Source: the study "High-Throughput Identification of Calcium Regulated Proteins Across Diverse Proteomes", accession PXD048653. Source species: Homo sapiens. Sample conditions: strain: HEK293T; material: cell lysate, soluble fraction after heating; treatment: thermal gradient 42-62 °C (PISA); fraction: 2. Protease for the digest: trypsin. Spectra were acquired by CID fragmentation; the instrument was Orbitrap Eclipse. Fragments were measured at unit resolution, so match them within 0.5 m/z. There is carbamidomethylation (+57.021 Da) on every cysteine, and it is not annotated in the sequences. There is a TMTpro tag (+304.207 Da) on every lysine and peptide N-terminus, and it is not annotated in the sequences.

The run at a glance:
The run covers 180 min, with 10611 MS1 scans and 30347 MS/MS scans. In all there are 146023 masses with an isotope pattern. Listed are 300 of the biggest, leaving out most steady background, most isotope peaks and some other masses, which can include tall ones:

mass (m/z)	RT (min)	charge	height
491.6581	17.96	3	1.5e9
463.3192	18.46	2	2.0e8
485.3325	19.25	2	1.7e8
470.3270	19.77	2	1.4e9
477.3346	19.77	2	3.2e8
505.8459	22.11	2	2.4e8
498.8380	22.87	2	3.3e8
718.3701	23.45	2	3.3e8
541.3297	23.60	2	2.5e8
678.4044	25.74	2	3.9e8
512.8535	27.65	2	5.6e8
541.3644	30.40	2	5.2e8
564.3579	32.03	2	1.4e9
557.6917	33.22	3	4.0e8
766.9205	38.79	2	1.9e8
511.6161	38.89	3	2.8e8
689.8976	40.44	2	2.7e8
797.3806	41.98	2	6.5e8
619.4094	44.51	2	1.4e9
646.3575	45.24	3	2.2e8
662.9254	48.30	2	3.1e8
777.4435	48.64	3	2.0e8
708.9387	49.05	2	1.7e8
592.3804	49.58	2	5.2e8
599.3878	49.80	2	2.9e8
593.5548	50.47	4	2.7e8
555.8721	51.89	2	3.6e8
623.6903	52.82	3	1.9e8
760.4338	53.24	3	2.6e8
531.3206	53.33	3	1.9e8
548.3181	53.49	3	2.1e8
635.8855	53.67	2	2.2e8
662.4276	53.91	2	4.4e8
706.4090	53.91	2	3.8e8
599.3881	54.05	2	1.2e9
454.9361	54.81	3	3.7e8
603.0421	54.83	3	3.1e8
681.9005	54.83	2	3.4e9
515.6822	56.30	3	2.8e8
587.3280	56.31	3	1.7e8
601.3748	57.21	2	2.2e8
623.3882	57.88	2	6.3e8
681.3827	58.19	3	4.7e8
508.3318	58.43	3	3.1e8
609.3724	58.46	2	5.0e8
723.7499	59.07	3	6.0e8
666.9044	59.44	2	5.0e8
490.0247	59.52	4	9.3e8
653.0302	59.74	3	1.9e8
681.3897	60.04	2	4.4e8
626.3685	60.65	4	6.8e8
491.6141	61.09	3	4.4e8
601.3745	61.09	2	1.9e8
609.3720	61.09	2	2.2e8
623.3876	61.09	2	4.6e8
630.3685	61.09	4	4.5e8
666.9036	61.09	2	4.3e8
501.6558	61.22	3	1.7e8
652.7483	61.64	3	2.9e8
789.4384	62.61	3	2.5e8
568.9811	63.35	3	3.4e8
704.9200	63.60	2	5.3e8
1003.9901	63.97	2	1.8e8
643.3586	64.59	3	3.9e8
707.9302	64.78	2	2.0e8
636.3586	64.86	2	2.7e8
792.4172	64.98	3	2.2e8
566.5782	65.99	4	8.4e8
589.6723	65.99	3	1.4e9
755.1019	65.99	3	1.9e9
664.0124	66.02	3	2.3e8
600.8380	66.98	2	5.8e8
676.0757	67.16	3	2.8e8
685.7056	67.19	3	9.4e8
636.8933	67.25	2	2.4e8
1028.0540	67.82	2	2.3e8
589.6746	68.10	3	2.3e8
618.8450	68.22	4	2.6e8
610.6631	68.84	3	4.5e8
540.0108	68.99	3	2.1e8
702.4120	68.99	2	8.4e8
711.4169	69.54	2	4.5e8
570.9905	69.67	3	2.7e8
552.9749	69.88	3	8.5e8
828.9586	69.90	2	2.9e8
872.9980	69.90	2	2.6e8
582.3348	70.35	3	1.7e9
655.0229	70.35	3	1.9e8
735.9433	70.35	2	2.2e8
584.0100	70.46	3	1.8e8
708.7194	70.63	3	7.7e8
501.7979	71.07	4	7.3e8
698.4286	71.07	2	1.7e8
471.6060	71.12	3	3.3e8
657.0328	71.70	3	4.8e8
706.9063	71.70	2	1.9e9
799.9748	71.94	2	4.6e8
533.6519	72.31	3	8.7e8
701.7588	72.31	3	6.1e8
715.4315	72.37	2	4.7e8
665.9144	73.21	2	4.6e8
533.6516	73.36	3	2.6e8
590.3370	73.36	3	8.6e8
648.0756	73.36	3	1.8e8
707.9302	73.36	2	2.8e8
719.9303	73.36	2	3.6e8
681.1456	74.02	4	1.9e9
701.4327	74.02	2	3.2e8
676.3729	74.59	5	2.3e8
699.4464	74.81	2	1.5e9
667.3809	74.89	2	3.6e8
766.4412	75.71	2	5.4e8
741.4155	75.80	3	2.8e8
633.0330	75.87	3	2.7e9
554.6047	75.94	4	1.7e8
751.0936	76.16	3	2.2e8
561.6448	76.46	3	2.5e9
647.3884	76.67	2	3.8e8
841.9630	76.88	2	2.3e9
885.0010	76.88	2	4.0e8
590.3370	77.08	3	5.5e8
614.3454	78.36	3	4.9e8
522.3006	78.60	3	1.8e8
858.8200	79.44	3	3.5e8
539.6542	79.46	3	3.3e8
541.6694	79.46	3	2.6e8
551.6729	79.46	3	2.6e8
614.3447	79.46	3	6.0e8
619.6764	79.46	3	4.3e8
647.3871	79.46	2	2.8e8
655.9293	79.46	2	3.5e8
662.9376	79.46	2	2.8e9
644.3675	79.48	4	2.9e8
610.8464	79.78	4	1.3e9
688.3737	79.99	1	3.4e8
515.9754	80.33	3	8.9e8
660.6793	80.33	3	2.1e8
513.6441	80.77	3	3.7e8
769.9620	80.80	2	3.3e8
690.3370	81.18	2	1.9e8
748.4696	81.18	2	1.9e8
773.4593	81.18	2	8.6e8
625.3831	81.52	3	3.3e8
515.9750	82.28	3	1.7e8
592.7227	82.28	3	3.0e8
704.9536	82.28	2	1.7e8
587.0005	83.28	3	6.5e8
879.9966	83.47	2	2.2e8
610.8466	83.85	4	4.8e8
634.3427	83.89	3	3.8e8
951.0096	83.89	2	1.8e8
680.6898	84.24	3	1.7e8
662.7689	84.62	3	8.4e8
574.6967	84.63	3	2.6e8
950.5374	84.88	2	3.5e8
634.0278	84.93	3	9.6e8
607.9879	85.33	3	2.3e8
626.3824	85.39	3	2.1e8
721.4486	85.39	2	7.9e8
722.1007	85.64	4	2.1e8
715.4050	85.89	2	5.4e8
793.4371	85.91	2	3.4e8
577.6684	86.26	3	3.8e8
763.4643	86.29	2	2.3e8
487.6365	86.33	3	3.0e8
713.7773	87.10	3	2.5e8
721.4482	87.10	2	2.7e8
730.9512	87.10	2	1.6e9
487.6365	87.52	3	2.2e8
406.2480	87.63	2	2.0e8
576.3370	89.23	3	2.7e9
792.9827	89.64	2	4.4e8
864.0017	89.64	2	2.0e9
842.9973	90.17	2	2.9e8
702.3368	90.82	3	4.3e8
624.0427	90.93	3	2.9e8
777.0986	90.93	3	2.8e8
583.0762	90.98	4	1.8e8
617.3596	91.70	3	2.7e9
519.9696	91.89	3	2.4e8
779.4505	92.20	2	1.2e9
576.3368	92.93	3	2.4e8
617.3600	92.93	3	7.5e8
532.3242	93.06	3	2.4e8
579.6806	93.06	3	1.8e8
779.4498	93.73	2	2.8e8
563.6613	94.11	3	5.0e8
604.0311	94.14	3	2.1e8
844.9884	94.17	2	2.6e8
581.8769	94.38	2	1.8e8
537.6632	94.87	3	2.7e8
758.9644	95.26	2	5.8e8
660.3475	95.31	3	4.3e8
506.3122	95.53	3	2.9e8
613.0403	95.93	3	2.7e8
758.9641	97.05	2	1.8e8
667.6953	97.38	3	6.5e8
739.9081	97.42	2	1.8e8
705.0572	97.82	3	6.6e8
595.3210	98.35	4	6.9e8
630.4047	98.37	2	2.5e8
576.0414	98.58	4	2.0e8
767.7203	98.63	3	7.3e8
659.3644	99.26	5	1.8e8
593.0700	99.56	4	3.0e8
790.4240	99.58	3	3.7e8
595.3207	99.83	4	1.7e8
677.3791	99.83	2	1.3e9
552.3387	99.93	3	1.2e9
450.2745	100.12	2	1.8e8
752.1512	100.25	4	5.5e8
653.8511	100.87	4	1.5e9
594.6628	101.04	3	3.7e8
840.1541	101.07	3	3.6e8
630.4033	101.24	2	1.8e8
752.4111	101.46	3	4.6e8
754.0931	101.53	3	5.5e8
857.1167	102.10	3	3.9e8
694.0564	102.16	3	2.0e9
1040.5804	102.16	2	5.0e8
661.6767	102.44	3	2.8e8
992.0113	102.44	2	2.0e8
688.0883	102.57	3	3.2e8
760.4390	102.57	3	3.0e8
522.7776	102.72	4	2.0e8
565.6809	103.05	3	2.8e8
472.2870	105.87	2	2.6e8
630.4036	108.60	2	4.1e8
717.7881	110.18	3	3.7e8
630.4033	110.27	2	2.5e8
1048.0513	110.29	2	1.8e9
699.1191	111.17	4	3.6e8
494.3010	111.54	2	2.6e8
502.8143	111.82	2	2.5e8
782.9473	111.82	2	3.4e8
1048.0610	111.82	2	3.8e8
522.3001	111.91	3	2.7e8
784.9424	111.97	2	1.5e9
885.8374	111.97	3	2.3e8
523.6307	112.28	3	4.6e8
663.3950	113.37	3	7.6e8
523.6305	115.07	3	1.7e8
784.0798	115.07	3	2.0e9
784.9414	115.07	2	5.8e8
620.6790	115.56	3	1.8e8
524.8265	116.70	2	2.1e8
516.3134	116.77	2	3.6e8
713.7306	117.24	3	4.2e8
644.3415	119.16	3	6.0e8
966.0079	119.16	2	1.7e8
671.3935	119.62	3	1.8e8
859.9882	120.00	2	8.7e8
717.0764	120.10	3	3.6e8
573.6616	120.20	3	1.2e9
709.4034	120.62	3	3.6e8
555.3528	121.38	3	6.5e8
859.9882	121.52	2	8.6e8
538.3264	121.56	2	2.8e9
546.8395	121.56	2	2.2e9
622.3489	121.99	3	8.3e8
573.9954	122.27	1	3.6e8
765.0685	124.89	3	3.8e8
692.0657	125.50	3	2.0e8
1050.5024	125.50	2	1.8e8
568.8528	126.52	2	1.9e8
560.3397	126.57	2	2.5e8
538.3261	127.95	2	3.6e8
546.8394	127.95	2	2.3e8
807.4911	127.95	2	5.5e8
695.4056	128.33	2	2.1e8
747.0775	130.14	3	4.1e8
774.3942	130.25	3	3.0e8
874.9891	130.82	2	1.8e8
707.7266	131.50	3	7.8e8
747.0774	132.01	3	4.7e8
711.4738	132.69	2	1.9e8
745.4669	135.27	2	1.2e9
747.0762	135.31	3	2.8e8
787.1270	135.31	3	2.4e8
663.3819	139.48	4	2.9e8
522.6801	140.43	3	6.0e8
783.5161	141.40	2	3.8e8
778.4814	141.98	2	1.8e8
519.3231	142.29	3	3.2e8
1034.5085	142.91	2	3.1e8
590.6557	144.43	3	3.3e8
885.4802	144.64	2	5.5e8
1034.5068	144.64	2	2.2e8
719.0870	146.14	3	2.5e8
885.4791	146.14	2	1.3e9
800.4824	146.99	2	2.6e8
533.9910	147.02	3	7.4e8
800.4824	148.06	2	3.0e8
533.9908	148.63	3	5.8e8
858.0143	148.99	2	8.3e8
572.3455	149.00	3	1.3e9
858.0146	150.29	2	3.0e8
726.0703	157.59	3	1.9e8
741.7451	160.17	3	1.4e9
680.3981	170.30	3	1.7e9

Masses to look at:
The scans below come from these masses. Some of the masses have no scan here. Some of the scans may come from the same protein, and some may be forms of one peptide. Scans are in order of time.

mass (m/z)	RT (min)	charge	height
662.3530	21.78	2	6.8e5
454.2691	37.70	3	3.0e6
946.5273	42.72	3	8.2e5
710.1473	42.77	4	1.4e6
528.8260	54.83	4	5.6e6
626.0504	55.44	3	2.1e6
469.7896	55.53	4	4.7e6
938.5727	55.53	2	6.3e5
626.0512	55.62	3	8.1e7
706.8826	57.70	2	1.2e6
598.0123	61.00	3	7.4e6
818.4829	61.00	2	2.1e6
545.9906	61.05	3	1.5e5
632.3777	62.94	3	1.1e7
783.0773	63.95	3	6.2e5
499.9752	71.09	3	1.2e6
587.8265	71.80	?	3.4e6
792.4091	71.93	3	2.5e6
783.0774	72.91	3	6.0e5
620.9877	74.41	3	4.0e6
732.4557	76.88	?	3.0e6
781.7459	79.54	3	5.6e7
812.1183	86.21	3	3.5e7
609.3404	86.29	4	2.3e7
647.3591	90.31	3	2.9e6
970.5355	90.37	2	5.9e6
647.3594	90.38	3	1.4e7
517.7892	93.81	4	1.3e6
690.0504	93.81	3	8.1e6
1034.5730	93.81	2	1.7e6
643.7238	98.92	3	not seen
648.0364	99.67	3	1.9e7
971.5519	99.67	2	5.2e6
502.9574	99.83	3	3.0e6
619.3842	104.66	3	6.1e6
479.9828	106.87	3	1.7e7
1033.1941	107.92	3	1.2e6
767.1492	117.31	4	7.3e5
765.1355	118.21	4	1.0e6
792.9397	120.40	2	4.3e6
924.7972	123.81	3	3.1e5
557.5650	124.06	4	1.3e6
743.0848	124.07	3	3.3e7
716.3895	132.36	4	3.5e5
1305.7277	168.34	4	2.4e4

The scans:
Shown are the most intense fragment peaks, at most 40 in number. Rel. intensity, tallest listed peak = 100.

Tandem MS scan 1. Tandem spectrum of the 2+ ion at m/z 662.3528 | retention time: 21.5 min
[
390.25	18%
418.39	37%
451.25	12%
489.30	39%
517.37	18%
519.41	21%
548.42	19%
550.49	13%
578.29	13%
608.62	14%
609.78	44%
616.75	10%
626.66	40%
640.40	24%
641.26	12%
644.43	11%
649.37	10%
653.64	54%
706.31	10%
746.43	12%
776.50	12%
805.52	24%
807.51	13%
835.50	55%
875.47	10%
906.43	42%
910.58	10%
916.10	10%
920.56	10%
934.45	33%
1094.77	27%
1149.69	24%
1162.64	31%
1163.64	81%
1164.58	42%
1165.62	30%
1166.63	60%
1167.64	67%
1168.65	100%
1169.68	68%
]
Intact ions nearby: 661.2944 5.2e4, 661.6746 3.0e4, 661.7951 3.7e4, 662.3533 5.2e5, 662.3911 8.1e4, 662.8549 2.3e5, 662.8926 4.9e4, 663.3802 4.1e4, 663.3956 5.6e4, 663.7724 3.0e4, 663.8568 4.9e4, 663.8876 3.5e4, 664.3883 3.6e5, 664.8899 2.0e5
Identified fragments: y3 (390.25); b1 (418.39); y4 (489.30); a2 (550.49); b2 (578.29); prec-H2O^2 (653.64); b3 (706.31); y6 (746.43); a4 (807.51); b4 (835.50); y7 (906.43); b5 (934.45); b7 (1149.69)
Interpretation: LCQEVTNR
Estimated confidence: 99%
Lower-ranked matches: none

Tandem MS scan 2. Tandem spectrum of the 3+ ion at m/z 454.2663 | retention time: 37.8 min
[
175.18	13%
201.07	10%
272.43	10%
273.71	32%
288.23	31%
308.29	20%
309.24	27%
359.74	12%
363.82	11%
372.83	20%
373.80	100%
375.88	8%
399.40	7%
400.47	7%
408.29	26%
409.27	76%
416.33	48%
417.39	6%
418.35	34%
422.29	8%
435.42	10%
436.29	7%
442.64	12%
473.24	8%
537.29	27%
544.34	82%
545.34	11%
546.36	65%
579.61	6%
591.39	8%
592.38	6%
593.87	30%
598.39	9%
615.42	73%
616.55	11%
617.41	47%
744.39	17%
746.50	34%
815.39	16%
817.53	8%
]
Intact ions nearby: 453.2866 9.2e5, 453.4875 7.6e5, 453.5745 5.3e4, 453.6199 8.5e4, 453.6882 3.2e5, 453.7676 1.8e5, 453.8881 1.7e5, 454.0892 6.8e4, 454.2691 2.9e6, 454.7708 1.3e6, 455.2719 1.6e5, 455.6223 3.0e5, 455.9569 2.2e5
Identified fragments: y1 (175.18); y2 (288.23); y5^2 (308.29); b3^2 (309.24); y6-H2O^2 (363.82); y6^2 (372.83); b4^2 (373.80); y7^2 (408.29); b5^2 (409.27); y3 (416.33); y3 iso1 (417.39); b1 (418.35); b6^2 (473.24); b7^2 (537.29); y4 (544.34); y4 iso1 (545.34); b2 (546.36); b8^2 (593.87); y5-NH3 (598.39); y5 (615.42); y5 iso1 (616.55); b3 (617.41); y6 (744.39); b4 (746.50); y7 (815.39); b5 (817.53)
Interpretation: LQAEAQQLR
Estimated confidence: 99%
Lower-ranked matches: none

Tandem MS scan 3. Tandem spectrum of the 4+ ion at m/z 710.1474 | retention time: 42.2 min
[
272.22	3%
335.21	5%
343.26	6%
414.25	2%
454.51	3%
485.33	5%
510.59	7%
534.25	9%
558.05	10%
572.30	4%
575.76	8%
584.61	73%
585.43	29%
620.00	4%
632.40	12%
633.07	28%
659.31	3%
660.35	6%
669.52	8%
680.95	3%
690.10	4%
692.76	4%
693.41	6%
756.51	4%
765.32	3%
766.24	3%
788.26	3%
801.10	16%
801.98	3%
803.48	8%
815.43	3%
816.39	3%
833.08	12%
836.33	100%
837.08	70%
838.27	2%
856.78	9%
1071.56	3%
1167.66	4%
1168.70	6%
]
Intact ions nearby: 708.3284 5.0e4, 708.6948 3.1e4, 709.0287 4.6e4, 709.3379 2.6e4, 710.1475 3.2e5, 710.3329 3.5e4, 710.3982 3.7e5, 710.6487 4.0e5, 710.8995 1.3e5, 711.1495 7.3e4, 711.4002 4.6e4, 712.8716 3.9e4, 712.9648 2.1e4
Identified fragments: y2 (272.22); y3 (343.26); y4 (414.25); y5 (485.33); y6 (572.30); y13^2 (584.61); y14^2 (620.00); b10^2 (632.40); y7 (659.31); b11^2 (680.95); y18^2 (788.26); y9 (815.43); b15^2 (836.33); y13 (1167.66)
Interpretation: AAPRPAPVAQPPAAAPPSAVGSSAAAPR
Estimated confidence: 90%
Lower-ranked matches: none

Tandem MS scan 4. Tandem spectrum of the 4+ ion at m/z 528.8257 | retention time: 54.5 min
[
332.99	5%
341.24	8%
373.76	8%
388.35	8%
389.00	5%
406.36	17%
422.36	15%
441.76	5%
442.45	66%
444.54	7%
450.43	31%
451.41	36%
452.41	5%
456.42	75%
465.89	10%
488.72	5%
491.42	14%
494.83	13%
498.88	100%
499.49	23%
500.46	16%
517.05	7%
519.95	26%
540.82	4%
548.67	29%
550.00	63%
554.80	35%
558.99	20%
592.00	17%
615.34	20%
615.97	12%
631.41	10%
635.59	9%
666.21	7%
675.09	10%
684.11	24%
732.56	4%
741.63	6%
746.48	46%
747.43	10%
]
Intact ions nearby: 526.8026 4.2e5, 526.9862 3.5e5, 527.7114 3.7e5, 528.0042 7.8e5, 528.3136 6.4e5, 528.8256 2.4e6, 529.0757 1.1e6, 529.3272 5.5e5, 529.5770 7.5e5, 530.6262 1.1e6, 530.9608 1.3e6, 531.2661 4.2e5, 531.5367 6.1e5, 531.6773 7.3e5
Identified fragments: b1 (406.36); b5^2 (422.36); y2^2 (442.45); y1 (451.41); y1 iso1 (452.41); y7^3 (456.42); b6^2 (465.89); y8^3 (494.83); y3^2 (498.88); y4^2 (548.67); b8-H2O^2 (550.00); b8^2 (558.99); y5^2 (592.00); b9^2 (615.34); b3 (631.41); y6^2 (635.59); y7^2 (684.11); y8-H2O^2 (732.56); y8^2 (741.63); b4 (746.48); b4 iso1 (747.43)
Interpretation: TPQDPSSVLKK
Estimated confidence: 99%
Lower-ranked matches: none

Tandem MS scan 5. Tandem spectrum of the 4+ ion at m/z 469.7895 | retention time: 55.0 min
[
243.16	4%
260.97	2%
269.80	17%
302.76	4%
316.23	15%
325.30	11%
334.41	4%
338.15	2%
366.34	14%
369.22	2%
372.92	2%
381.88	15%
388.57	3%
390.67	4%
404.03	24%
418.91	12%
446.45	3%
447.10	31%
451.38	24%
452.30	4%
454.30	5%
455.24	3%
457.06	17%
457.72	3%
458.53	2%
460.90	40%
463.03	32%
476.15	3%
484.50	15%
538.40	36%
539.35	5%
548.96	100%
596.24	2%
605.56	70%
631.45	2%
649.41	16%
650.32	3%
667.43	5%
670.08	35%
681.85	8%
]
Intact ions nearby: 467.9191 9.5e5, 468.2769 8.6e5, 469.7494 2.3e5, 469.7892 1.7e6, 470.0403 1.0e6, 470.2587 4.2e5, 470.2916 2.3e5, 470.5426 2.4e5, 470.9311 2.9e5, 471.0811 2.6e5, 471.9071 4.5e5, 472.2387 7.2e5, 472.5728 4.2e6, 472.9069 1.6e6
Identified fragments: y2^2 (269.80); y4-H2O^2 (381.88); b2^2 (418.91); y1 (451.38); y1 iso1 (452.30); b3^2 (484.50); y2 (538.40); y2 iso1 (539.35); b4^2 (548.96); b5^2 (605.56); y3-H2O (649.41); y3-H2O iso1 (650.32); y3 (667.43); b6^2 (670.08)
Interpretation: KVMELESK
Estimated confidence: 99%
Lower-ranked matches: none

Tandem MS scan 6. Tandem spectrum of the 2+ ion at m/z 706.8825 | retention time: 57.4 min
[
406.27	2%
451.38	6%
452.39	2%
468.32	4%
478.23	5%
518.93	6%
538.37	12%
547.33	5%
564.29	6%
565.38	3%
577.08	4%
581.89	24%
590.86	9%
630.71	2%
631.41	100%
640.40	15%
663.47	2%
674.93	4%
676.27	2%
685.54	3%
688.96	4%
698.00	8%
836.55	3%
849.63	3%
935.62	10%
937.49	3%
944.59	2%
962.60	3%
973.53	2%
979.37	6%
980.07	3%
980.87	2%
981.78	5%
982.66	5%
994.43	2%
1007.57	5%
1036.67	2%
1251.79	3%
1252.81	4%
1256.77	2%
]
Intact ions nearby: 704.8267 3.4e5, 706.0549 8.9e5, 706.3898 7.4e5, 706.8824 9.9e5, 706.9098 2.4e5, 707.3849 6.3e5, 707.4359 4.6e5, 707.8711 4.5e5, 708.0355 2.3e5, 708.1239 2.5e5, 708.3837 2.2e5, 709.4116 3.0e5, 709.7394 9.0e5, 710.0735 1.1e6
Identified fragments: b1 (406.27); y5 (478.23); y7 (676.27); prec-H2O^2 (698.00); b5 (836.55); b6 (935.62); y10 (1007.57); b7 (1036.67); a10 (1251.79)
Interpretation: TAPYVVTGSVD
Estimated confidence: 90%
Lower-ranked matches: none

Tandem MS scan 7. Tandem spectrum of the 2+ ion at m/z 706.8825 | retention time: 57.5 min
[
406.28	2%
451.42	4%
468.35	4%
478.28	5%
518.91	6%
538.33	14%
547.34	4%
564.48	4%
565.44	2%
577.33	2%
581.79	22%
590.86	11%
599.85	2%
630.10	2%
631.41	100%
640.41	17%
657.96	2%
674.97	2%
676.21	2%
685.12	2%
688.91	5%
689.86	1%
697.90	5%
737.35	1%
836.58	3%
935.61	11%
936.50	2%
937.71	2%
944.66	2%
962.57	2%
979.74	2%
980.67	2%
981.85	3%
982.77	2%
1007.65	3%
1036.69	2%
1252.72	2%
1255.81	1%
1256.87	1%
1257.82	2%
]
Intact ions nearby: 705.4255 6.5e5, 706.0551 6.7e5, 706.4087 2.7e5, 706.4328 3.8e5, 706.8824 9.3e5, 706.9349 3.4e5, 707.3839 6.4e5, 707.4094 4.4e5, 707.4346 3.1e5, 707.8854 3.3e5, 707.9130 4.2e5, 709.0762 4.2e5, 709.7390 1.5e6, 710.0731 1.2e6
The same precursor as scan 6 and at about the same time. The peaks in common include that scan's b1, b5, b6, b7, y5 and y10.
Identified fragments: b1 (406.28); y5 (478.28); prec-H2O^2 (697.90); b5 (836.58); b6 (935.61); y10 (1007.65); b7 (1036.69)
Interpretation: TAPYVVTGSVD
Estimated confidence: 90%
Lower-ranked matches: none

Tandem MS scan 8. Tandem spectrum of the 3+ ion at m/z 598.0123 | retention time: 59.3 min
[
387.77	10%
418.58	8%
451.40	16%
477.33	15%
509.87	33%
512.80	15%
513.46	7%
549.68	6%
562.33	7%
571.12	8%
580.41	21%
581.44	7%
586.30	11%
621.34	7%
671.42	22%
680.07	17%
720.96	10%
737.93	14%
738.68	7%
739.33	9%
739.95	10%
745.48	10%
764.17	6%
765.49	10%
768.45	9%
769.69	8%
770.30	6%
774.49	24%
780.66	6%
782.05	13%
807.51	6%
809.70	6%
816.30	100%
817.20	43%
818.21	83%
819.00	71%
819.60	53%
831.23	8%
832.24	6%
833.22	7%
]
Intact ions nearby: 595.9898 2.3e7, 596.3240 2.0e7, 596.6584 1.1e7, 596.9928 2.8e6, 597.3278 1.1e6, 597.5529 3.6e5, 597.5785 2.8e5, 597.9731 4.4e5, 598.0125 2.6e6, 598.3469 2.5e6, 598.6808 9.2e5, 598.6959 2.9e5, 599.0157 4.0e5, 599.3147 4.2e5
Identified fragments: y4^2 (387.77); y1 (451.40); b5^2 (509.87); y7^2 (571.12); y2 (580.41); y2 iso1 (581.44); y8^2 (680.07); b3 (765.49); y4 (774.49)
Interpretation: EW[+31.9898]IPRPPEK
Estimated confidence: 90%
Lower-ranked matches: none

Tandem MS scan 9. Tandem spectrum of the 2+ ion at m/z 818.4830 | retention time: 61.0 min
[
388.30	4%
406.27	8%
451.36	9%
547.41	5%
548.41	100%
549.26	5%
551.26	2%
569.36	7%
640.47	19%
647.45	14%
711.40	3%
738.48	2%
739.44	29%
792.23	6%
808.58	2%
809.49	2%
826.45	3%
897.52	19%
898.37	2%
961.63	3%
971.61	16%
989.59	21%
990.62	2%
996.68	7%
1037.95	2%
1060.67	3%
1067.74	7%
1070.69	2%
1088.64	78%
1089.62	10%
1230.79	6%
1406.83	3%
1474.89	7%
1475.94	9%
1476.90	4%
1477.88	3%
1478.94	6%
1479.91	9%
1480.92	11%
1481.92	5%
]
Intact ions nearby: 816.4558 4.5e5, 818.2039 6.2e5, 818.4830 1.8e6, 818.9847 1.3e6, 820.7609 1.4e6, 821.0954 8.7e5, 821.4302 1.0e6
Identified fragments: b1 (406.27); y1 (451.36); y2 (548.41); y2 iso1 (549.26); b2-H2O (551.26); b2 (569.36); b3 (640.47); y3 (647.45); a4 (711.40); b4 (739.44); b5-H2O (808.58); b5 (826.45); y5 (897.52); y5 iso1 (898.37); a6 (961.63); b6-H2O (971.61); b6 (989.59); b6 iso1 (990.62); y6 (996.68); a7 (1060.67); y7 (1067.74); b7-H2O (1070.69); b7 (1088.64); b7 iso1 (1089.62); y8 (1230.79)
Interpretation: TYAVSYVPK
Estimated confidence: 99%
Lower-ranked matches: none

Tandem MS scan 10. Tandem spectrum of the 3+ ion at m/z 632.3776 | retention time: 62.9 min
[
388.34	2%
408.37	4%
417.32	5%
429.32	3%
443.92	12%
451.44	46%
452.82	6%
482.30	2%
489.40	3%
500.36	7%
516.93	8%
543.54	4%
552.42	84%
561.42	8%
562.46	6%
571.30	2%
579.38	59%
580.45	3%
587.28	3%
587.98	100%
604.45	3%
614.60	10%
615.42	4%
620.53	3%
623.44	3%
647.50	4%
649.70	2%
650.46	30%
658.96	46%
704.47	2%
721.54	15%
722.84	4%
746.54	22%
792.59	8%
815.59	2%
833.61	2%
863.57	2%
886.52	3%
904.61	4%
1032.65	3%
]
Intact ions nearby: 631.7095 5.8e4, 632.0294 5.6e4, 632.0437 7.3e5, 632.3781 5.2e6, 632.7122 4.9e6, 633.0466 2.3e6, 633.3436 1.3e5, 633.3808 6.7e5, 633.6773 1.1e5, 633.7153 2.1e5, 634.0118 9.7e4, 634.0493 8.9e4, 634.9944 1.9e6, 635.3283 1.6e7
Identified fragments: b7-H2O^2 (443.92); y1 (451.44); b7^2 (452.82); b2 (489.40); b8^2 (516.93); b9^2 (552.42); y2-H2O (561.42); y2 (579.38); y2 iso1 (580.45); b10^2 (587.98); b11-H2O^2 (614.60); b11^2 (623.44); b4 (647.50); y3 (650.46); b12^2 (658.96); y4 (721.54); b5 (746.54); y5 (792.59); b6-H2O (815.59); b6 (833.61); y6 (863.57); b7 (904.61); b8 (1032.65)
Interpretation: ALSAVSAQAAAAQK
Estimated confidence: 99%
Lower-ranked matches: none

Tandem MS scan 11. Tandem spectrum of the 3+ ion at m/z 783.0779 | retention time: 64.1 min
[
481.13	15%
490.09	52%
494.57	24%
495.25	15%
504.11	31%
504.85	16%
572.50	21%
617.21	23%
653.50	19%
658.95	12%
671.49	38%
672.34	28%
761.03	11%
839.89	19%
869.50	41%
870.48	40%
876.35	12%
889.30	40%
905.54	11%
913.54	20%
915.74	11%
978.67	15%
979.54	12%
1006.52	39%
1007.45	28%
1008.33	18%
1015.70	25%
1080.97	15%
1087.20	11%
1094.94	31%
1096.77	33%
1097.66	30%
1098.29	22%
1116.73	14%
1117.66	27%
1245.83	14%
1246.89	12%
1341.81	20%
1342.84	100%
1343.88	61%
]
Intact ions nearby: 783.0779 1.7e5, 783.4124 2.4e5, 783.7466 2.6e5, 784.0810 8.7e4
Identified fragments: b6^2 (504.11); y5 (572.50); b3 or y6-H2O (653.50); y6 (671.49); b5 (869.50); y8 (913.54); b6 (1006.52); b6 iso1 (1007.45); b17^2 (1087.20); y12 (1341.81)
Interpretation: GTW[+3.9949]ESHPETTELVVLQGR
Estimated confidence: 35%
Lower-ranked matches: none

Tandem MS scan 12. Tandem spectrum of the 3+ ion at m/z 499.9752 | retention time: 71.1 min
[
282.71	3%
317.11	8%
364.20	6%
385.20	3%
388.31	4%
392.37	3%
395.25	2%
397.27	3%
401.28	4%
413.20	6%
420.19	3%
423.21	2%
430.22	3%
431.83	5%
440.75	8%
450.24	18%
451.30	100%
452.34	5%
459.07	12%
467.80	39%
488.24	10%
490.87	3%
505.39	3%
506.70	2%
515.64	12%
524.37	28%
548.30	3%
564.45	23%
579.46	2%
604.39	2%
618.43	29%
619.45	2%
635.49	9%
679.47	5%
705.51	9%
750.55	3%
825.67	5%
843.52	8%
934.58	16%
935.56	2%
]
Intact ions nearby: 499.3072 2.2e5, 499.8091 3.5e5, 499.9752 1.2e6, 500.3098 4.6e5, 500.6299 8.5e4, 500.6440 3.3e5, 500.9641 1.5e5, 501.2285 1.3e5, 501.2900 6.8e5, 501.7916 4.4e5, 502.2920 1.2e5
Identified fragments: y2^2 (282.71); a1 (364.20); y4-H2O^2 (388.31); b1 (392.37); y4^2 (397.27); b5-H2O^2 (401.28); y5-H2O^2 (431.83); y5^2 (440.75); y1 (451.30); y1 iso1 (452.34); b6-H2O^2 (459.07); b6^2 (467.80); b2 (505.39); b7^2 (524.37); y2 (564.45); b3 (618.43); b3 iso1 (619.45); y3 (679.47); b4 (705.51); b6 (934.58); b6 iso1 (935.56)
Interpretation: SLLSNDLK
Estimated confidence: 99%
Lower-ranked matches: none

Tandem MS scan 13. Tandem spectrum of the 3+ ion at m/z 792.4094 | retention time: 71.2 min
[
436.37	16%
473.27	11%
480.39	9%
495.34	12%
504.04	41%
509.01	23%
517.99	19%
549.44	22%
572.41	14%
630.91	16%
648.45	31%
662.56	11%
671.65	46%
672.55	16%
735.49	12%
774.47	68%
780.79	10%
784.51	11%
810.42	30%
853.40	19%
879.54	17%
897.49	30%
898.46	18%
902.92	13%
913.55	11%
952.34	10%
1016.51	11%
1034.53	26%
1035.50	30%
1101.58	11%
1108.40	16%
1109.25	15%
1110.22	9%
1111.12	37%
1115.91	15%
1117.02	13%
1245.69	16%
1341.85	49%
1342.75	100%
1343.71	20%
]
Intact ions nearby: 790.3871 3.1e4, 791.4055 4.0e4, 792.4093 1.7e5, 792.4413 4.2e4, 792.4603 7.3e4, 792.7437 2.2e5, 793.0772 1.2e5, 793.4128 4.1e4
Identified fragments: y4 (473.27); b6^2 (517.99); y10-H2O^2 (549.44); y5 (572.41); b8^2 (630.91); y12-H2O^2 (662.56); y12^2 (671.65); y14-H2O^2 (774.47); y7 (784.51); b4 (810.42); b12^2 (853.40); b5-H2O (879.54); b5 (897.49); b5 iso1 (898.46); b13^2 (902.92); y8 (913.55); b14^2 (952.34); b6-H2O (1016.51); b6 (1034.53); y12 (1341.85)
Interpretation: GTW[+31.9898]ESHPETTELVVLQGR
Estimated confidence: 75%
Lower-ranked matches: none

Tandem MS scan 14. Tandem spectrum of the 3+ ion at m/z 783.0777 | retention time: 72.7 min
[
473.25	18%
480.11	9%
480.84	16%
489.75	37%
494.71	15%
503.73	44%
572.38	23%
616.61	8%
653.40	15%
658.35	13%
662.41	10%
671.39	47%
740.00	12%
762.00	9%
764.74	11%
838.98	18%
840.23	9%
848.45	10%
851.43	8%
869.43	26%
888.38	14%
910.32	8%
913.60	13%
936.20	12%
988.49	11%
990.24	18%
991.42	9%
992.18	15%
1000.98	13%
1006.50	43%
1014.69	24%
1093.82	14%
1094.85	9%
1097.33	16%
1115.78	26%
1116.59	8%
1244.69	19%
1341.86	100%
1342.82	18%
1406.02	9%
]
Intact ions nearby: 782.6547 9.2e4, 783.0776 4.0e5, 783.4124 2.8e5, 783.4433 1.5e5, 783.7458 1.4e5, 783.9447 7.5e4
Identified fragments: y4 (473.25); b6^2 (503.73); y5 (572.38); b3 (653.40); b9-H2O^2 (658.35); y6 or y12^2 (671.39); y13^2 (740.00); b12^2 or y15-H2O^2 (838.98); b5-H2O (851.43); b5 (869.43); b13^2 (888.38); y8 (913.60); b6-H2O (988.49); b6 (1006.50); y9 (1014.69); y10 (1115.78); y10 iso1 (1116.59); y11 (1244.69); y12 (1341.86); y12 iso1 (1342.82)
Interpretation: GTW[+3.9949]ESHPETTELVVLQGR
Estimated confidence: 85%
Lower-ranked matches: none

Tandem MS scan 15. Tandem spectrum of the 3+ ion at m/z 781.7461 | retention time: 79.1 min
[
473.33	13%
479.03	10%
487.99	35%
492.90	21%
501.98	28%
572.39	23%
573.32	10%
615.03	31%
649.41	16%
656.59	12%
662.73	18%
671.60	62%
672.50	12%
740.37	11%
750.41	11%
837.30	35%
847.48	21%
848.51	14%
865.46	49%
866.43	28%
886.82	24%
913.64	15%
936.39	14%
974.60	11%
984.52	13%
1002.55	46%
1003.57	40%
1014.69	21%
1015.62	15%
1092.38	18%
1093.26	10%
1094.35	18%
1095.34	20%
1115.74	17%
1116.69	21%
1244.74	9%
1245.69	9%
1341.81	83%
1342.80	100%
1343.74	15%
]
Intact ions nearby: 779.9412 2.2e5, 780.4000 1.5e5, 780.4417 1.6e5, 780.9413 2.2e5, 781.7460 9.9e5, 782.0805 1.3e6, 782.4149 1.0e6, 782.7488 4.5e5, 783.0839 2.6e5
Compared with scan 14, the neutral mass is about 3.99 Da lighter. Shared peaks include scan 14's y4, y5, y8, y9, y10, y11, y12 and y13^2. Shifted by that mass, divided by the ion's charge: that scan's b3 to 649.41, b5 to 865.46, b6 to 1002.55, b6^2 to 501.98, b13^2 to 886.82.
Identified fragments: y4 (473.33); b6^2 (501.98); y5 (572.39); y5 iso1 (573.32); b8^2 (615.03); b3 (649.41); b9-H2O^2 (656.59); y12^2 or y6 (671.60); y13^2 (740.37); b12^2 (837.30); b5-H2O (847.48); b5-H2O iso1 (848.51); b5 (865.46); b5 iso1 (866.43); b13^2 (886.82); y8 (913.64); b14^2 (936.39); a6 (974.60); b6-H2O (984.52); b6 (1002.55); y9 (1014.69); y9 iso1 (1015.62); y10 (1115.74); y11 (1244.74); y11 iso1 (1245.69); y12 (1341.81)
Interpretation: GTWESHPETTELVVLQGR
Estimated confidence: 99%
Lower-ranked matches: none

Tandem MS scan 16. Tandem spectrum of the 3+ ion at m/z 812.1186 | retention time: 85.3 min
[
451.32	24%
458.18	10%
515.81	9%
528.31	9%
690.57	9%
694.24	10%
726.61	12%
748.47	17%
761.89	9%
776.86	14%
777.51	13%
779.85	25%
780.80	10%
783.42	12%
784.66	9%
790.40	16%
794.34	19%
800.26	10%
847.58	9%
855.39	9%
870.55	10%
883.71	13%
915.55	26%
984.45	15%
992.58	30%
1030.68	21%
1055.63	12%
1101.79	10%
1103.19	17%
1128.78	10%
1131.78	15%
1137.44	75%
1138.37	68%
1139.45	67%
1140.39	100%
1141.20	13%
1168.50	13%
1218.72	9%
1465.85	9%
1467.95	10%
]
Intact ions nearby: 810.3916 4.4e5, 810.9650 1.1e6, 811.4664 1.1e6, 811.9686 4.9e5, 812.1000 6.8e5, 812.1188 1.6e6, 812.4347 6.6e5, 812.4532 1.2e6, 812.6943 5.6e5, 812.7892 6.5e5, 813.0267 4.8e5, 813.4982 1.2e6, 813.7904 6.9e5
Identified fragments: y1 (451.32); y3^2 (515.81); b7^2 (528.31); y6^2 (690.57); b11^2 (776.86); y8^2 (790.40); b5 or y9^2 (855.39); y2 (883.71); b6 (984.45); b12^2 (992.58); y3 (1030.68); b7 (1055.63); b8 (1218.72)
Interpretation: SNGYEEAYSVFKK
Estimated confidence: 99%
Lower-ranked matches: none

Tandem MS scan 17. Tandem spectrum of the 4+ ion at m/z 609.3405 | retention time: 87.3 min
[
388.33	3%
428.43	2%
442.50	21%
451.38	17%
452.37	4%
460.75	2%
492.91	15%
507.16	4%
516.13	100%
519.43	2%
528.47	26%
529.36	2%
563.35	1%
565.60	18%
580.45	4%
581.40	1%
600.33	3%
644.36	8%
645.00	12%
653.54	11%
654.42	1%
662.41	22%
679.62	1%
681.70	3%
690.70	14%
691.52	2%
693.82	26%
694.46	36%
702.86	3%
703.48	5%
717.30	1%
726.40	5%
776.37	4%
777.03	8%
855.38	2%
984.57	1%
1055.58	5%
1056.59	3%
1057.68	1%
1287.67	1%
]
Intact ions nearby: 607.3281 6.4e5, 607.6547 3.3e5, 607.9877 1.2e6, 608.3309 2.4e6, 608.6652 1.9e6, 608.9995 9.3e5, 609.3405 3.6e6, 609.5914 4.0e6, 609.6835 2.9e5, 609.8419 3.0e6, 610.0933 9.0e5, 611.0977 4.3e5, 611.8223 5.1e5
The same neutral mass as scan 16, at another charge, but 2 min later. The peaks in common include that scan's b6, b7, b7^2, b11^2, y1, y3^2 and y6^2.
Identified fragments: y2^2 (442.50); y1 (451.38); y1 iso1 (452.37); b6^2 (492.91); y3^2 (516.13); b7-H2O^2 (519.43); b7^2 (528.47); b3 (563.35); y4^2 (565.60); b9-H2O^2 (644.36); b9^2 (653.54); y6^2 (690.70); b10-H2O^2 (693.82); b10^2 (702.86); b4 (726.40); b11^2 (776.37); b6 (984.57); b7 (1055.58); b7 iso1 (1056.59)
Interpretation: SNGYEEAYSVFKK
Estimated confidence: 99%
Lower-ranked matches: none

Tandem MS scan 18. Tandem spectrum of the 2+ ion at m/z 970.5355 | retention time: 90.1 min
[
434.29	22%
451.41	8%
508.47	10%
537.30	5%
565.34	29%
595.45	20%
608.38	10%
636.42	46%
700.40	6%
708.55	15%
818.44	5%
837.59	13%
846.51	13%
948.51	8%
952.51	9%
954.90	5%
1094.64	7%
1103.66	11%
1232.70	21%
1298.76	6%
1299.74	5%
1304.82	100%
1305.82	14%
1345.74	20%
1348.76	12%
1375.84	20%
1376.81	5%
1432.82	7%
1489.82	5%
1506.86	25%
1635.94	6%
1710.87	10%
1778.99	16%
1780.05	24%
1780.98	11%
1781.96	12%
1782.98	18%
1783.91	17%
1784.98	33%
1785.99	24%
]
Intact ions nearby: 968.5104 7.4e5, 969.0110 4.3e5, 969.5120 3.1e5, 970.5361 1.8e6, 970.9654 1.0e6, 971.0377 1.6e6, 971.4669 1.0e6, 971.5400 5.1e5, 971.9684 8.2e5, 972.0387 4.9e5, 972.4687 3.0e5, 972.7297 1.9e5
Identified fragments: b1 (434.29); y1 (451.41); y2 (508.47); a2 (537.30); b2 (565.34); y3 (595.45); a3 (608.38); b3 (636.42); y4 (708.55); a5 (818.44); y5 (837.59); b5 (846.51); y6-H2O (948.51); y7 (1094.64); b7 (1103.66); b8 (1232.70); y9 (1304.82); y9 iso1 (1305.82); b9 (1345.74); y10 (1375.84); y10 iso1 (1376.81); b10 (1432.82); y11 (1506.86)
Interpretation: EMAPLQEELSGK
Estimated confidence: 99%
Lower-ranked matches: none

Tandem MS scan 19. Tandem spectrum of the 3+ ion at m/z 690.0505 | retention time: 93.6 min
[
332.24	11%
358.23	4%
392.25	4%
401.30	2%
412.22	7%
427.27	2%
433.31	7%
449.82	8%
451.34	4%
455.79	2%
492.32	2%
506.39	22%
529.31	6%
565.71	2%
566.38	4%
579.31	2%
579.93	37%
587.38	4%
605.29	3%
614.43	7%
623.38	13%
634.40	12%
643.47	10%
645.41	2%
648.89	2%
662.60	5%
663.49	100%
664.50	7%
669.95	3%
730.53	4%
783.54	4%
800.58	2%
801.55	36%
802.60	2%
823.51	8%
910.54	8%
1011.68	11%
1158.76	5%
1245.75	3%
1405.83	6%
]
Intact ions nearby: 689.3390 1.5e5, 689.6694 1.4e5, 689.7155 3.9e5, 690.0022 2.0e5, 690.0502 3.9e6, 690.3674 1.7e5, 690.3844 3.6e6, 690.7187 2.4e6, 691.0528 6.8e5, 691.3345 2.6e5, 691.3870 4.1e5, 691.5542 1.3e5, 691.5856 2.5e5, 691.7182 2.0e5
Identified fragments: y3^2 (332.24); y4^2 (412.22); b1 (433.31); b6^2 (449.82); y1 (451.34); y5^2 (455.79); b7^2 (506.39); y6^2 (529.31); y2 (566.38); b8^2 (579.93); b9-H2O^2 (614.43); b9^2 (623.38); y8^2 (634.40); b3 (643.47); y3 (663.49); y3 iso1 (664.50); y9^2 (669.95); b4 (730.53); b5-H2O (783.54); b12-H2O^2 (800.58); b5 (801.55); b5 iso1 (802.60); y4 (823.51); y5 (910.54); b7 (1011.68); b8 (1158.76); b9 (1245.75); b10 (1405.83)
Interpretation: QPISAPLFSCPDK
Estimated confidence: 99%
Lower-ranked matches: none

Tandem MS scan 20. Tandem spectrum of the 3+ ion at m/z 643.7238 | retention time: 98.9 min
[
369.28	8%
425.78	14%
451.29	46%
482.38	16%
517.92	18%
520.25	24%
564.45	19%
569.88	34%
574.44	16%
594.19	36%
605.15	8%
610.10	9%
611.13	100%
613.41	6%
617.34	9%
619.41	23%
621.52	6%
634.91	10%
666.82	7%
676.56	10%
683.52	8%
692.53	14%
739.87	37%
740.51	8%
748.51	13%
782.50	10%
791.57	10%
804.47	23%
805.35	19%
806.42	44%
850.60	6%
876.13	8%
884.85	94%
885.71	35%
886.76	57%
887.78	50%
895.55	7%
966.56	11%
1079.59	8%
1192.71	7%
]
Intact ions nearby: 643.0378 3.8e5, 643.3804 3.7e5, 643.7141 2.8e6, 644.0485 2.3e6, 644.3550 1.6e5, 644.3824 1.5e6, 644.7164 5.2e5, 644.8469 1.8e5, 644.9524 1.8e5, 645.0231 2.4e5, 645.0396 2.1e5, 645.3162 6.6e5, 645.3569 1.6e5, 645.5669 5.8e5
Identified fragments: b1^2 (369.28); b2^2 (425.78); b3^2 (482.38); b4^2 (517.92); b5^2 (574.44); b6^2 (610.10); b7^2 (666.82); b8^2 (748.51); y6 (782.50); b2 (850.60); y7 (895.55); y8 (966.56); y9 (1079.59); y10 (1192.71)
Interpretation: KIIAIANYVCR
Estimated confidence: 99%
Lower-ranked matches: none

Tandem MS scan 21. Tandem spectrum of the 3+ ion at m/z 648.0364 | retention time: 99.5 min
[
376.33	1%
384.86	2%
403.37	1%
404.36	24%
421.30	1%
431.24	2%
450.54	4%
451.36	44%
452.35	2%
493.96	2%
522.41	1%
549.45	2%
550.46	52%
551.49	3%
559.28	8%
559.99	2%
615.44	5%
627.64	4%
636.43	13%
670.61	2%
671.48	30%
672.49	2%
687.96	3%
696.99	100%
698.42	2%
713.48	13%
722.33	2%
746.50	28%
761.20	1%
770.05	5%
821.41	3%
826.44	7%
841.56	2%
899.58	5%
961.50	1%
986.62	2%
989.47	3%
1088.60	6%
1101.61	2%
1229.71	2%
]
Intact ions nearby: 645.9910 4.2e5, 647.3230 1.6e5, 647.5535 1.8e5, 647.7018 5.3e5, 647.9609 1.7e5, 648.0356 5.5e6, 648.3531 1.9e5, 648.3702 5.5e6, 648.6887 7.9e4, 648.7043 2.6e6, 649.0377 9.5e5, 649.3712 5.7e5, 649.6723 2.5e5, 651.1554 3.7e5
Identified fragments: b1 (404.36); b6^2 (450.54); y1 (451.36); y1 iso1 (452.35); b7^2 (493.96); y2 (550.46); b9^2 (615.44); y8^2 (636.43); b4 (671.48); b4 iso1 (672.49); b10-H2O^2 (687.96); b10^2 (696.99); y3 (713.48); b11^2 (746.50); y11^2 (770.05); y4 (841.56); b6 (899.58); b7 (986.62); b8 (1101.61); b9 (1229.71)
Interpretation: VPGLPMSDQYVK
Estimated confidence: 99%
Lower-ranked matches: none

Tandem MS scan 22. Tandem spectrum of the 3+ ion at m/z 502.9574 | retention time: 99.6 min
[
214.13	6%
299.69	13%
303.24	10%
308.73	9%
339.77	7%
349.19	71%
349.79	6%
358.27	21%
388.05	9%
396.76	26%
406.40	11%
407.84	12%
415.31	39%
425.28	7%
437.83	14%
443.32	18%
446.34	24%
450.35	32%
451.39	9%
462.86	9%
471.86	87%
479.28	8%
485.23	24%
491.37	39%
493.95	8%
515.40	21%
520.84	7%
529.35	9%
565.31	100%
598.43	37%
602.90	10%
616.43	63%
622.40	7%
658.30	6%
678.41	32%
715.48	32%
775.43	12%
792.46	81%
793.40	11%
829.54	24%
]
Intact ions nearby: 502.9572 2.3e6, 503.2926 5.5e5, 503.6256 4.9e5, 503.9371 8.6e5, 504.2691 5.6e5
Identified fragments: y2 (303.24); b3^2 (308.73); y5^2 (339.77); b4^2 (358.27); y6^2 (396.76); b5-H2O^2 (406.40); b5^2 (415.31); y7^2 (446.34); y3 (450.35); y3 iso1 (451.39); b6-H2O^2 (462.86); b6^2 (471.86); b2 (515.40); b7^2 (529.35); y4 (565.31); b3-H2O (598.43); b8^2 (602.90); b3 (616.43); y5 (678.41); b4 (715.48); y6-NH3 (775.43); y6 (792.46); y6 iso1 (793.40); b5 (829.54)
Interpretation: PLTVNLDFQR
Estimated confidence: 99%
Lower-ranked matches: none

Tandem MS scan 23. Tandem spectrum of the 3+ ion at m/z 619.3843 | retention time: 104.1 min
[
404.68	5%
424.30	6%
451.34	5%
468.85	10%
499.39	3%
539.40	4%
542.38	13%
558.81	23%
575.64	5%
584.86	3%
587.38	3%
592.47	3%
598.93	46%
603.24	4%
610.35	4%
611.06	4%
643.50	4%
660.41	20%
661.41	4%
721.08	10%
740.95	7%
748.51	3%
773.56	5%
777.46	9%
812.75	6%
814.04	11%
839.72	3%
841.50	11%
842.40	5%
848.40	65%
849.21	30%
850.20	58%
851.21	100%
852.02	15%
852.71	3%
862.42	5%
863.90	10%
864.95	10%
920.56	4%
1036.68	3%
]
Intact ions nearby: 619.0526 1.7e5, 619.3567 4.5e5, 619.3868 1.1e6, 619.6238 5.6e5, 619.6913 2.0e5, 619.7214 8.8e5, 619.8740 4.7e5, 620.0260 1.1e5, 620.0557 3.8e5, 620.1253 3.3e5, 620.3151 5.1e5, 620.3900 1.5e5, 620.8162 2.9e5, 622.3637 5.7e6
Identified fragments: b3^2 (468.85); b4^2 (542.38); b5^2 (598.93); y5 (660.41); y5 iso1 (661.41); b7^2 (721.08); y9^2 (740.95); y6 (773.56); b8^2 (777.46); b9^2 (841.50); y7 (920.56)
Interpretation: AKQFLPFLQR
Estimated confidence: 99%
Lower-ranked matches: none

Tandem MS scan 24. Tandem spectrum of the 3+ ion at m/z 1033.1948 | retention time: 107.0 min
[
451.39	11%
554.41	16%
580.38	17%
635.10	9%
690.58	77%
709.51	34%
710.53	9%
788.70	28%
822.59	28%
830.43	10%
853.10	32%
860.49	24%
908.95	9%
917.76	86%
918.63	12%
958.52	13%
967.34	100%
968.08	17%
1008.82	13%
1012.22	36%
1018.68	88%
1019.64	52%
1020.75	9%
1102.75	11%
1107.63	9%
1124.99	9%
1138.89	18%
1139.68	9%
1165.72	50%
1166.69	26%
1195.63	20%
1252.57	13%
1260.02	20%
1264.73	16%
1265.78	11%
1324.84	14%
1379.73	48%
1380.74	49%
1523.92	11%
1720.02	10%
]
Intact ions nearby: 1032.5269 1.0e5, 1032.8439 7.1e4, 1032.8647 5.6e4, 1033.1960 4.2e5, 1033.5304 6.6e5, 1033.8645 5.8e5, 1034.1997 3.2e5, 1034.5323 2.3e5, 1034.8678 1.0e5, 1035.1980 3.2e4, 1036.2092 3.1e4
Identified fragments: y1 (451.39); y2 (580.38); b8^2 (690.58); y3 (709.51); y3 iso1 (710.53); b10^2 (788.70); y4 (822.59); b4 (830.43); b11^2 (853.10); b12^2 (917.76); b13^2 (967.34); y6 (1018.68); y6 iso1 (1019.64); b16^2 (1138.89); y7 (1165.72); y7 iso1 (1166.69); b18^2 (1260.02); y8 (1264.73); y8 iso1 (1265.78); b8 (1379.73); b8 iso1 (1380.74)
Interpretation: VW[+31.9898]AHYEEQPVEEVM[+15.9949]PVLEEK
Estimated confidence: 85%
Lower-ranked matches: none

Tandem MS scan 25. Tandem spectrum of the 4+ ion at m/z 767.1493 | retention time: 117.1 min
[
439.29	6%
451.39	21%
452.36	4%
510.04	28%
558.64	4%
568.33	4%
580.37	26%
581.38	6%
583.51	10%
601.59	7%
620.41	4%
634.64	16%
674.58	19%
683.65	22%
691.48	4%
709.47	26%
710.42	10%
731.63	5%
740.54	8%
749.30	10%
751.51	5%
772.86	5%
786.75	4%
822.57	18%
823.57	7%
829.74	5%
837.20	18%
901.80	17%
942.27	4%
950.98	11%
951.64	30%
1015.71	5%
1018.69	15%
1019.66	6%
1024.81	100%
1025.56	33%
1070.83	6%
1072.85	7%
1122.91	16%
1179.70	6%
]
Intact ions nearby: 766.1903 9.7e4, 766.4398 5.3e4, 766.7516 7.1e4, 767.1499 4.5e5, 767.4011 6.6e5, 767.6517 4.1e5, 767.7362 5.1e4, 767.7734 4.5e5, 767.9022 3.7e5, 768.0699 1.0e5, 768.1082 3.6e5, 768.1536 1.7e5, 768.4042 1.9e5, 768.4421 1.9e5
Relative to scan 24, this peptide measures about 31.99 Da lighter. Recurring here: scan 24's y1, y2, y3, y4 and y6. Moved by the same mass, divided by the ion's charge: scan 24's b8^2 to 674.58, b11^2 to 837.20, b12^2 to 901.80, b13^2 to 950.98, b16^2 to 1122.91.
Identified fragments: y1 (451.39); y1 iso1 (452.36); y6^2 (510.04); y2 (580.37); y2 iso1 (581.38); y7^2 (583.51); b8^2 (674.58); y3-H2O (691.48); y3 (709.47); y3 iso1 (710.42); y4 (822.57); y4 iso1 (823.57); b11^2 (837.20); b12^2 (901.80); b13^2 (950.98); b14-H2O^2 (1015.71); y6 (1018.69); y6 iso1 (1019.66); b14^2 (1024.81); b16^2 (1122.91)
Interpretation: VWAHYEEQPVEEVM[+15.9949]PVLEEK
Estimated confidence: 99%
Lower-ranked matches: none

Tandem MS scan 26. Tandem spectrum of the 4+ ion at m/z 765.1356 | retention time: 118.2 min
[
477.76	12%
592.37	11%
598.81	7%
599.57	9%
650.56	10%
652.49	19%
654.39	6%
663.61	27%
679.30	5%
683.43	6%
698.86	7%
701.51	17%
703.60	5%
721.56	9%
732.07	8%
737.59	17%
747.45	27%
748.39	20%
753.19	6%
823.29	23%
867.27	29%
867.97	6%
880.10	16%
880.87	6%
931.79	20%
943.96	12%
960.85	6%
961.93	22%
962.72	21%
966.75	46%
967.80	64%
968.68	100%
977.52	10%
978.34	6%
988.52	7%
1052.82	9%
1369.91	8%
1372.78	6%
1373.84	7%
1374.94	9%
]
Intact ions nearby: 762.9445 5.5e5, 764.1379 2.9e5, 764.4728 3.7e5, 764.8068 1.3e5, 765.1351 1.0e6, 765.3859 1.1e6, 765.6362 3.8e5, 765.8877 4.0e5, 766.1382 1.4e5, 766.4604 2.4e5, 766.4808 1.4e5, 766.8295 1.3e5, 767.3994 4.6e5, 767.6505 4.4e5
Identified fragments: y5^2 (477.76); b3 (592.37); y7^2 (598.81); b8^2 (650.56); y8^2 (663.61); b12^2 (867.27); y12^2 (880.10); b13^2 (931.79); b19^3 (961.93); b15^2 (1052.82)
Interpretation: TADRQYMEGFNDELEAFKER
Estimated confidence: 90%
Lower-ranked matches: none

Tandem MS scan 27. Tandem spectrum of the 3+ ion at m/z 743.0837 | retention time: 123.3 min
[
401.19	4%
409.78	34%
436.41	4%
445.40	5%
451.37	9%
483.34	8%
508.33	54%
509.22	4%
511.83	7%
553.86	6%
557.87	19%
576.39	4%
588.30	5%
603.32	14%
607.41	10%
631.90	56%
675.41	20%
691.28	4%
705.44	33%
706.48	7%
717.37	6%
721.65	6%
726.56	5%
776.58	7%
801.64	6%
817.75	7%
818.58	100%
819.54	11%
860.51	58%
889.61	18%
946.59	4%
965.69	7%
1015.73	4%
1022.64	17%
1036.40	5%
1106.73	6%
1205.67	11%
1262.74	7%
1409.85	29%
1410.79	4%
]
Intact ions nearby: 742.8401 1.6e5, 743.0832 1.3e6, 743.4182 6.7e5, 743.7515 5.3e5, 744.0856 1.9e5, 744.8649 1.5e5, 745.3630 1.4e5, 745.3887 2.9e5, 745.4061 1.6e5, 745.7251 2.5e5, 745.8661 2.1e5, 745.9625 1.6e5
Identified fragments: y5^2 (409.78); y1 (451.37); y6^2 (483.34); y2 (508.33); y2 iso1 (509.22); y7^2 (511.83); b8^2 (553.86); b3 (576.39); b9^2 (603.32); y3 (607.41); b10^2 (631.90); b4 (675.41); b11^2 (705.44); y4 (721.65); y11^2 (726.56); b5 (776.58); y5 (818.58); y5 iso1 (819.54); b14^2 (860.51); b6 (889.61); b7 (946.59); y6 (965.69); y7 (1022.64); b8 (1106.73); b9 (1205.67); b10 (1262.74); b11 (1409.85); b11 iso1 (1410.79)
Interpretation: DGVVTIGCVGFPNVGK
Estimated confidence: 99%
Lower-ranked matches: none

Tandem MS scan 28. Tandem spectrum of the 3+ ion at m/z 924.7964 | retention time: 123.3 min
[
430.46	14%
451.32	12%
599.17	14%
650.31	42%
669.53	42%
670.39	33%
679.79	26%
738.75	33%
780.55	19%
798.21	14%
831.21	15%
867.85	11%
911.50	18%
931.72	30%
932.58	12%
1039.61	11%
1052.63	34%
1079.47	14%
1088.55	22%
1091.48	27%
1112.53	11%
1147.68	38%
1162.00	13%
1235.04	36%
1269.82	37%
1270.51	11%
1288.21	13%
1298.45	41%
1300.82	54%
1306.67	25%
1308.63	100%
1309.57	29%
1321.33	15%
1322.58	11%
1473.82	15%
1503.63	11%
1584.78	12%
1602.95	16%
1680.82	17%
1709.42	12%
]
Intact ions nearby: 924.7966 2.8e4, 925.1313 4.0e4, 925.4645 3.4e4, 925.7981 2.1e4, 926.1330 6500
Compared with scan 26, this peptide measures about 285.15 Da lighter. The peaks in common include scan 26's b8^2, b13^2 and b15^2.
Identified fragments: y1 (451.32); b8^2 (650.31); y3 (669.53); y4-H2O (780.55); y12^2 (867.85); y5 (911.50); b13^2 (931.72); b6 (1039.61); b15^2 (1052.63); b16-H2O^2 or b16-NH3^2 (1079.47); y15^2 (1091.48); b17^2 (1162.00); y8 (1269.82); y10 (1473.82); b10 (1503.63); y11-H2O (1584.78); y11 (1602.95)
Interpretation: TADRQYMEGFNDELEAFK
Estimated confidence: 99%
Lower-ranked matches: none

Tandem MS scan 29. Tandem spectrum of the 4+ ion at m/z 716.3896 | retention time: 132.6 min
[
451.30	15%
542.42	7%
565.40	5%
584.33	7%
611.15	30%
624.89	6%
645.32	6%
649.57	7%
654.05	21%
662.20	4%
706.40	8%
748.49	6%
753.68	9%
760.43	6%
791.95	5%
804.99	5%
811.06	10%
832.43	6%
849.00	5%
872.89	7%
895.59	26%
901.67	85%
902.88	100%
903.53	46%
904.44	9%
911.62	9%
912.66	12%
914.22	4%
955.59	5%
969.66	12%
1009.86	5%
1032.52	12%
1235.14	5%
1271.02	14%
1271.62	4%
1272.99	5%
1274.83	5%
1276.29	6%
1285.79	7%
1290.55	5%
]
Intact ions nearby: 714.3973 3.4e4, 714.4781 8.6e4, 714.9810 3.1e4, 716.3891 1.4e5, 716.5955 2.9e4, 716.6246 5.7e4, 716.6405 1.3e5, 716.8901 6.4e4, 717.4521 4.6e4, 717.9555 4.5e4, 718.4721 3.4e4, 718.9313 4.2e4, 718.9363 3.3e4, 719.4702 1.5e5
Identified fragments: -
Interpretation: unassigned

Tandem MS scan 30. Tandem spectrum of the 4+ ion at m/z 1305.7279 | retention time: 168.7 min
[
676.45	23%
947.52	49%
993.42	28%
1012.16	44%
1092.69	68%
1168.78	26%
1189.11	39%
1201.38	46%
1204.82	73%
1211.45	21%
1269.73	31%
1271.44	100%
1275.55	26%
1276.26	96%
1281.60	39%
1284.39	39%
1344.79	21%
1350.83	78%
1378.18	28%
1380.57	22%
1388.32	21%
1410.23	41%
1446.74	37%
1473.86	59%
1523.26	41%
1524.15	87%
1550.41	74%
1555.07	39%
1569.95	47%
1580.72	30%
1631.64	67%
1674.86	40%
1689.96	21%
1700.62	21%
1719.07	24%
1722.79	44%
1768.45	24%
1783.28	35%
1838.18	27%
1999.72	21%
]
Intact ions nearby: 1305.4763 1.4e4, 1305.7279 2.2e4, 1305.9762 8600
Identified fragments: -
Interpretation: no peptide assigned

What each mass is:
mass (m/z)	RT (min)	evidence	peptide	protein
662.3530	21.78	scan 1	LCQEVTNR	FYCO1
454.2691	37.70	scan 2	LQAEAQQLR	CDC37
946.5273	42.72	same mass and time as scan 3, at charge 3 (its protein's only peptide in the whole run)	AAPRPAPVAQPPAAAPPSAVGSSAAAPR	CHCHD2 (or a close relative) (rests on one peptide)
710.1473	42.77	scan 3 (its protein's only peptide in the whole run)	AAPRPAPVAQPPAAAPPSAVGSSAAAPR	CHCHD2 (or a close relative) (rests on one peptide)
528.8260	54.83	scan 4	TPQDPSSVLKK	GNL1
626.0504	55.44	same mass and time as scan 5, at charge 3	KVMELESK	PAFAH1B1
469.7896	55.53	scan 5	KVMELESK	PAFAH1B1
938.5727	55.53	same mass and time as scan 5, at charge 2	KVMELESK	PAFAH1B1
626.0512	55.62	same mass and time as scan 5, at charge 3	KVMELESK	PAFAH1B1
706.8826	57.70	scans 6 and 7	TAPYVVTGSVD	PAFAH1B1
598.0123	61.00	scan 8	EW[+31.9898]IPRPPEK	PAFAH1B1
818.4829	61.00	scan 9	TYAVSYVPK	FLNC
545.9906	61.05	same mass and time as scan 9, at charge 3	TYAVSYVPK	FLNC
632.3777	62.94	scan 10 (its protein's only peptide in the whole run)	ALSAVSAQAAAAQK	TAF4 (rests on one peptide)
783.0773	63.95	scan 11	GTW[+3.9949]ESHPETTELVVLQGR (only a guess)	GNL1, if the peptide is right
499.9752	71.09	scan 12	SLLSNDLK	IFI16 (or a close relative)
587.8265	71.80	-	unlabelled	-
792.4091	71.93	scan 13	GTW[+31.9898]ESHPETTELVVLQGR (uncertain)	GNL1, if the peptide is right
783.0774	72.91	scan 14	GTW[+3.9949]ESHPETTELVVLQGR	GNL1
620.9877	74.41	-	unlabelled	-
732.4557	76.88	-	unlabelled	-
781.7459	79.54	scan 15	GTWESHPETTELVVLQGR	GNL1
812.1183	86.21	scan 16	SNGYEEAYSVFKK	PAFAH1B1
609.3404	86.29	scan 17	SNGYEEAYSVFKK	PAFAH1B1
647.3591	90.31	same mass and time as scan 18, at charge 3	EMAPLQEELSGK	FYCO1
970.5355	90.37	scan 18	EMAPLQEELSGK	FYCO1
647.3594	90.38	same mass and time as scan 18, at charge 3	EMAPLQEELSGK	FYCO1
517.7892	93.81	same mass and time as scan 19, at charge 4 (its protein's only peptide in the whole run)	QPISAPLFSCPDK	GLCCI1 (rests on one peptide)
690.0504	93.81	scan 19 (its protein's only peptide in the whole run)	QPISAPLFSCPDK	GLCCI1 (rests on one peptide)
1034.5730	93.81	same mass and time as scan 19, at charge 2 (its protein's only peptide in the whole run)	QPISAPLFSCPDK	GLCCI1 (rests on one peptide)
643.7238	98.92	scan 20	KIIAIANYVCR	IFI16
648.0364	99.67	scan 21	VPGLPMSDQYVK	AP3D1
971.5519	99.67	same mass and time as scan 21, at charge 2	VPGLPMSDQYVK	AP3D1
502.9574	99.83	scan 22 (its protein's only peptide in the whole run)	PLTVNLDFQR	ASAH1 (rests on one peptide)
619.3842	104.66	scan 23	AKQFLPFLQR	SND1
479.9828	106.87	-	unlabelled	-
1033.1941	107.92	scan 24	VW[+31.9898]AHYEEQPVEEVM[+15.9949]PVLEEK	SND1
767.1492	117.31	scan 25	VWAHYEEQPVEEVM[+15.9949]PVLEEK	SND1
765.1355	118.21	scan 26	TADRQYMEGFNDELEAFKER	CDC37
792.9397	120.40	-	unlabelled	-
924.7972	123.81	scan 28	TADRQYMEGFNDELEAFK	CDC37
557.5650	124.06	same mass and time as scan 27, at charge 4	DGVVTIGCVGFPNVGK	GNL1
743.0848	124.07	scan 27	DGVVTIGCVGFPNVGK	GNL1
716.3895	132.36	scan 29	unlabelled	-
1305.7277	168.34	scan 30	unlabelled	-

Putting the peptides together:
- Scans 1 and 18: 2 peptides of FYVE and coiled-coil domain-containing protein 1 (FYCO1, Q9BQS8). These scans cover residues 451-462 and 1109-1116 of its 1478 residues.
- Scans 2, 26 and 28: 3 peptides of Hsp90 co-chaperone Cdc37 (CDC37, Q16543). These scans cover residues 84-92 and 243-262 of its 378 residues.
- Scans 4, 14, 15 and 27: 3 peptides of Guanine nucleotide-binding protein-like 1 (GNL1, P36915). These scans cover residues 263-273, 358-373 and 528-545 of its 607 residues. Scans 11 and 13 may belong here too.
- Scans 5, 6, 7, 8, 16 and 17: 4 peptides of Platelet-activating factor acetylhydrolase IB subunit beta (PAFAH1B1, P43034). These scans cover residues 21-33, 64-71, 93-101 and 391-401 of its 410 residues.
- Scans 12 and 20: 2 peptides of Gamma-interferon-inducible protein 16 (IFI16, Q16666). These scans cover residues 27-34 and 628-638 of its 785 residues. 1 of the peptides could also come from a close relative.
- Scans 23, 24 and 25: 2 peptides of Staphylococcal nuclease domain-containing protein 1 (SND1, Q7KZF4). These scans cover residues 514-523 and 657-676 of its 910 residues.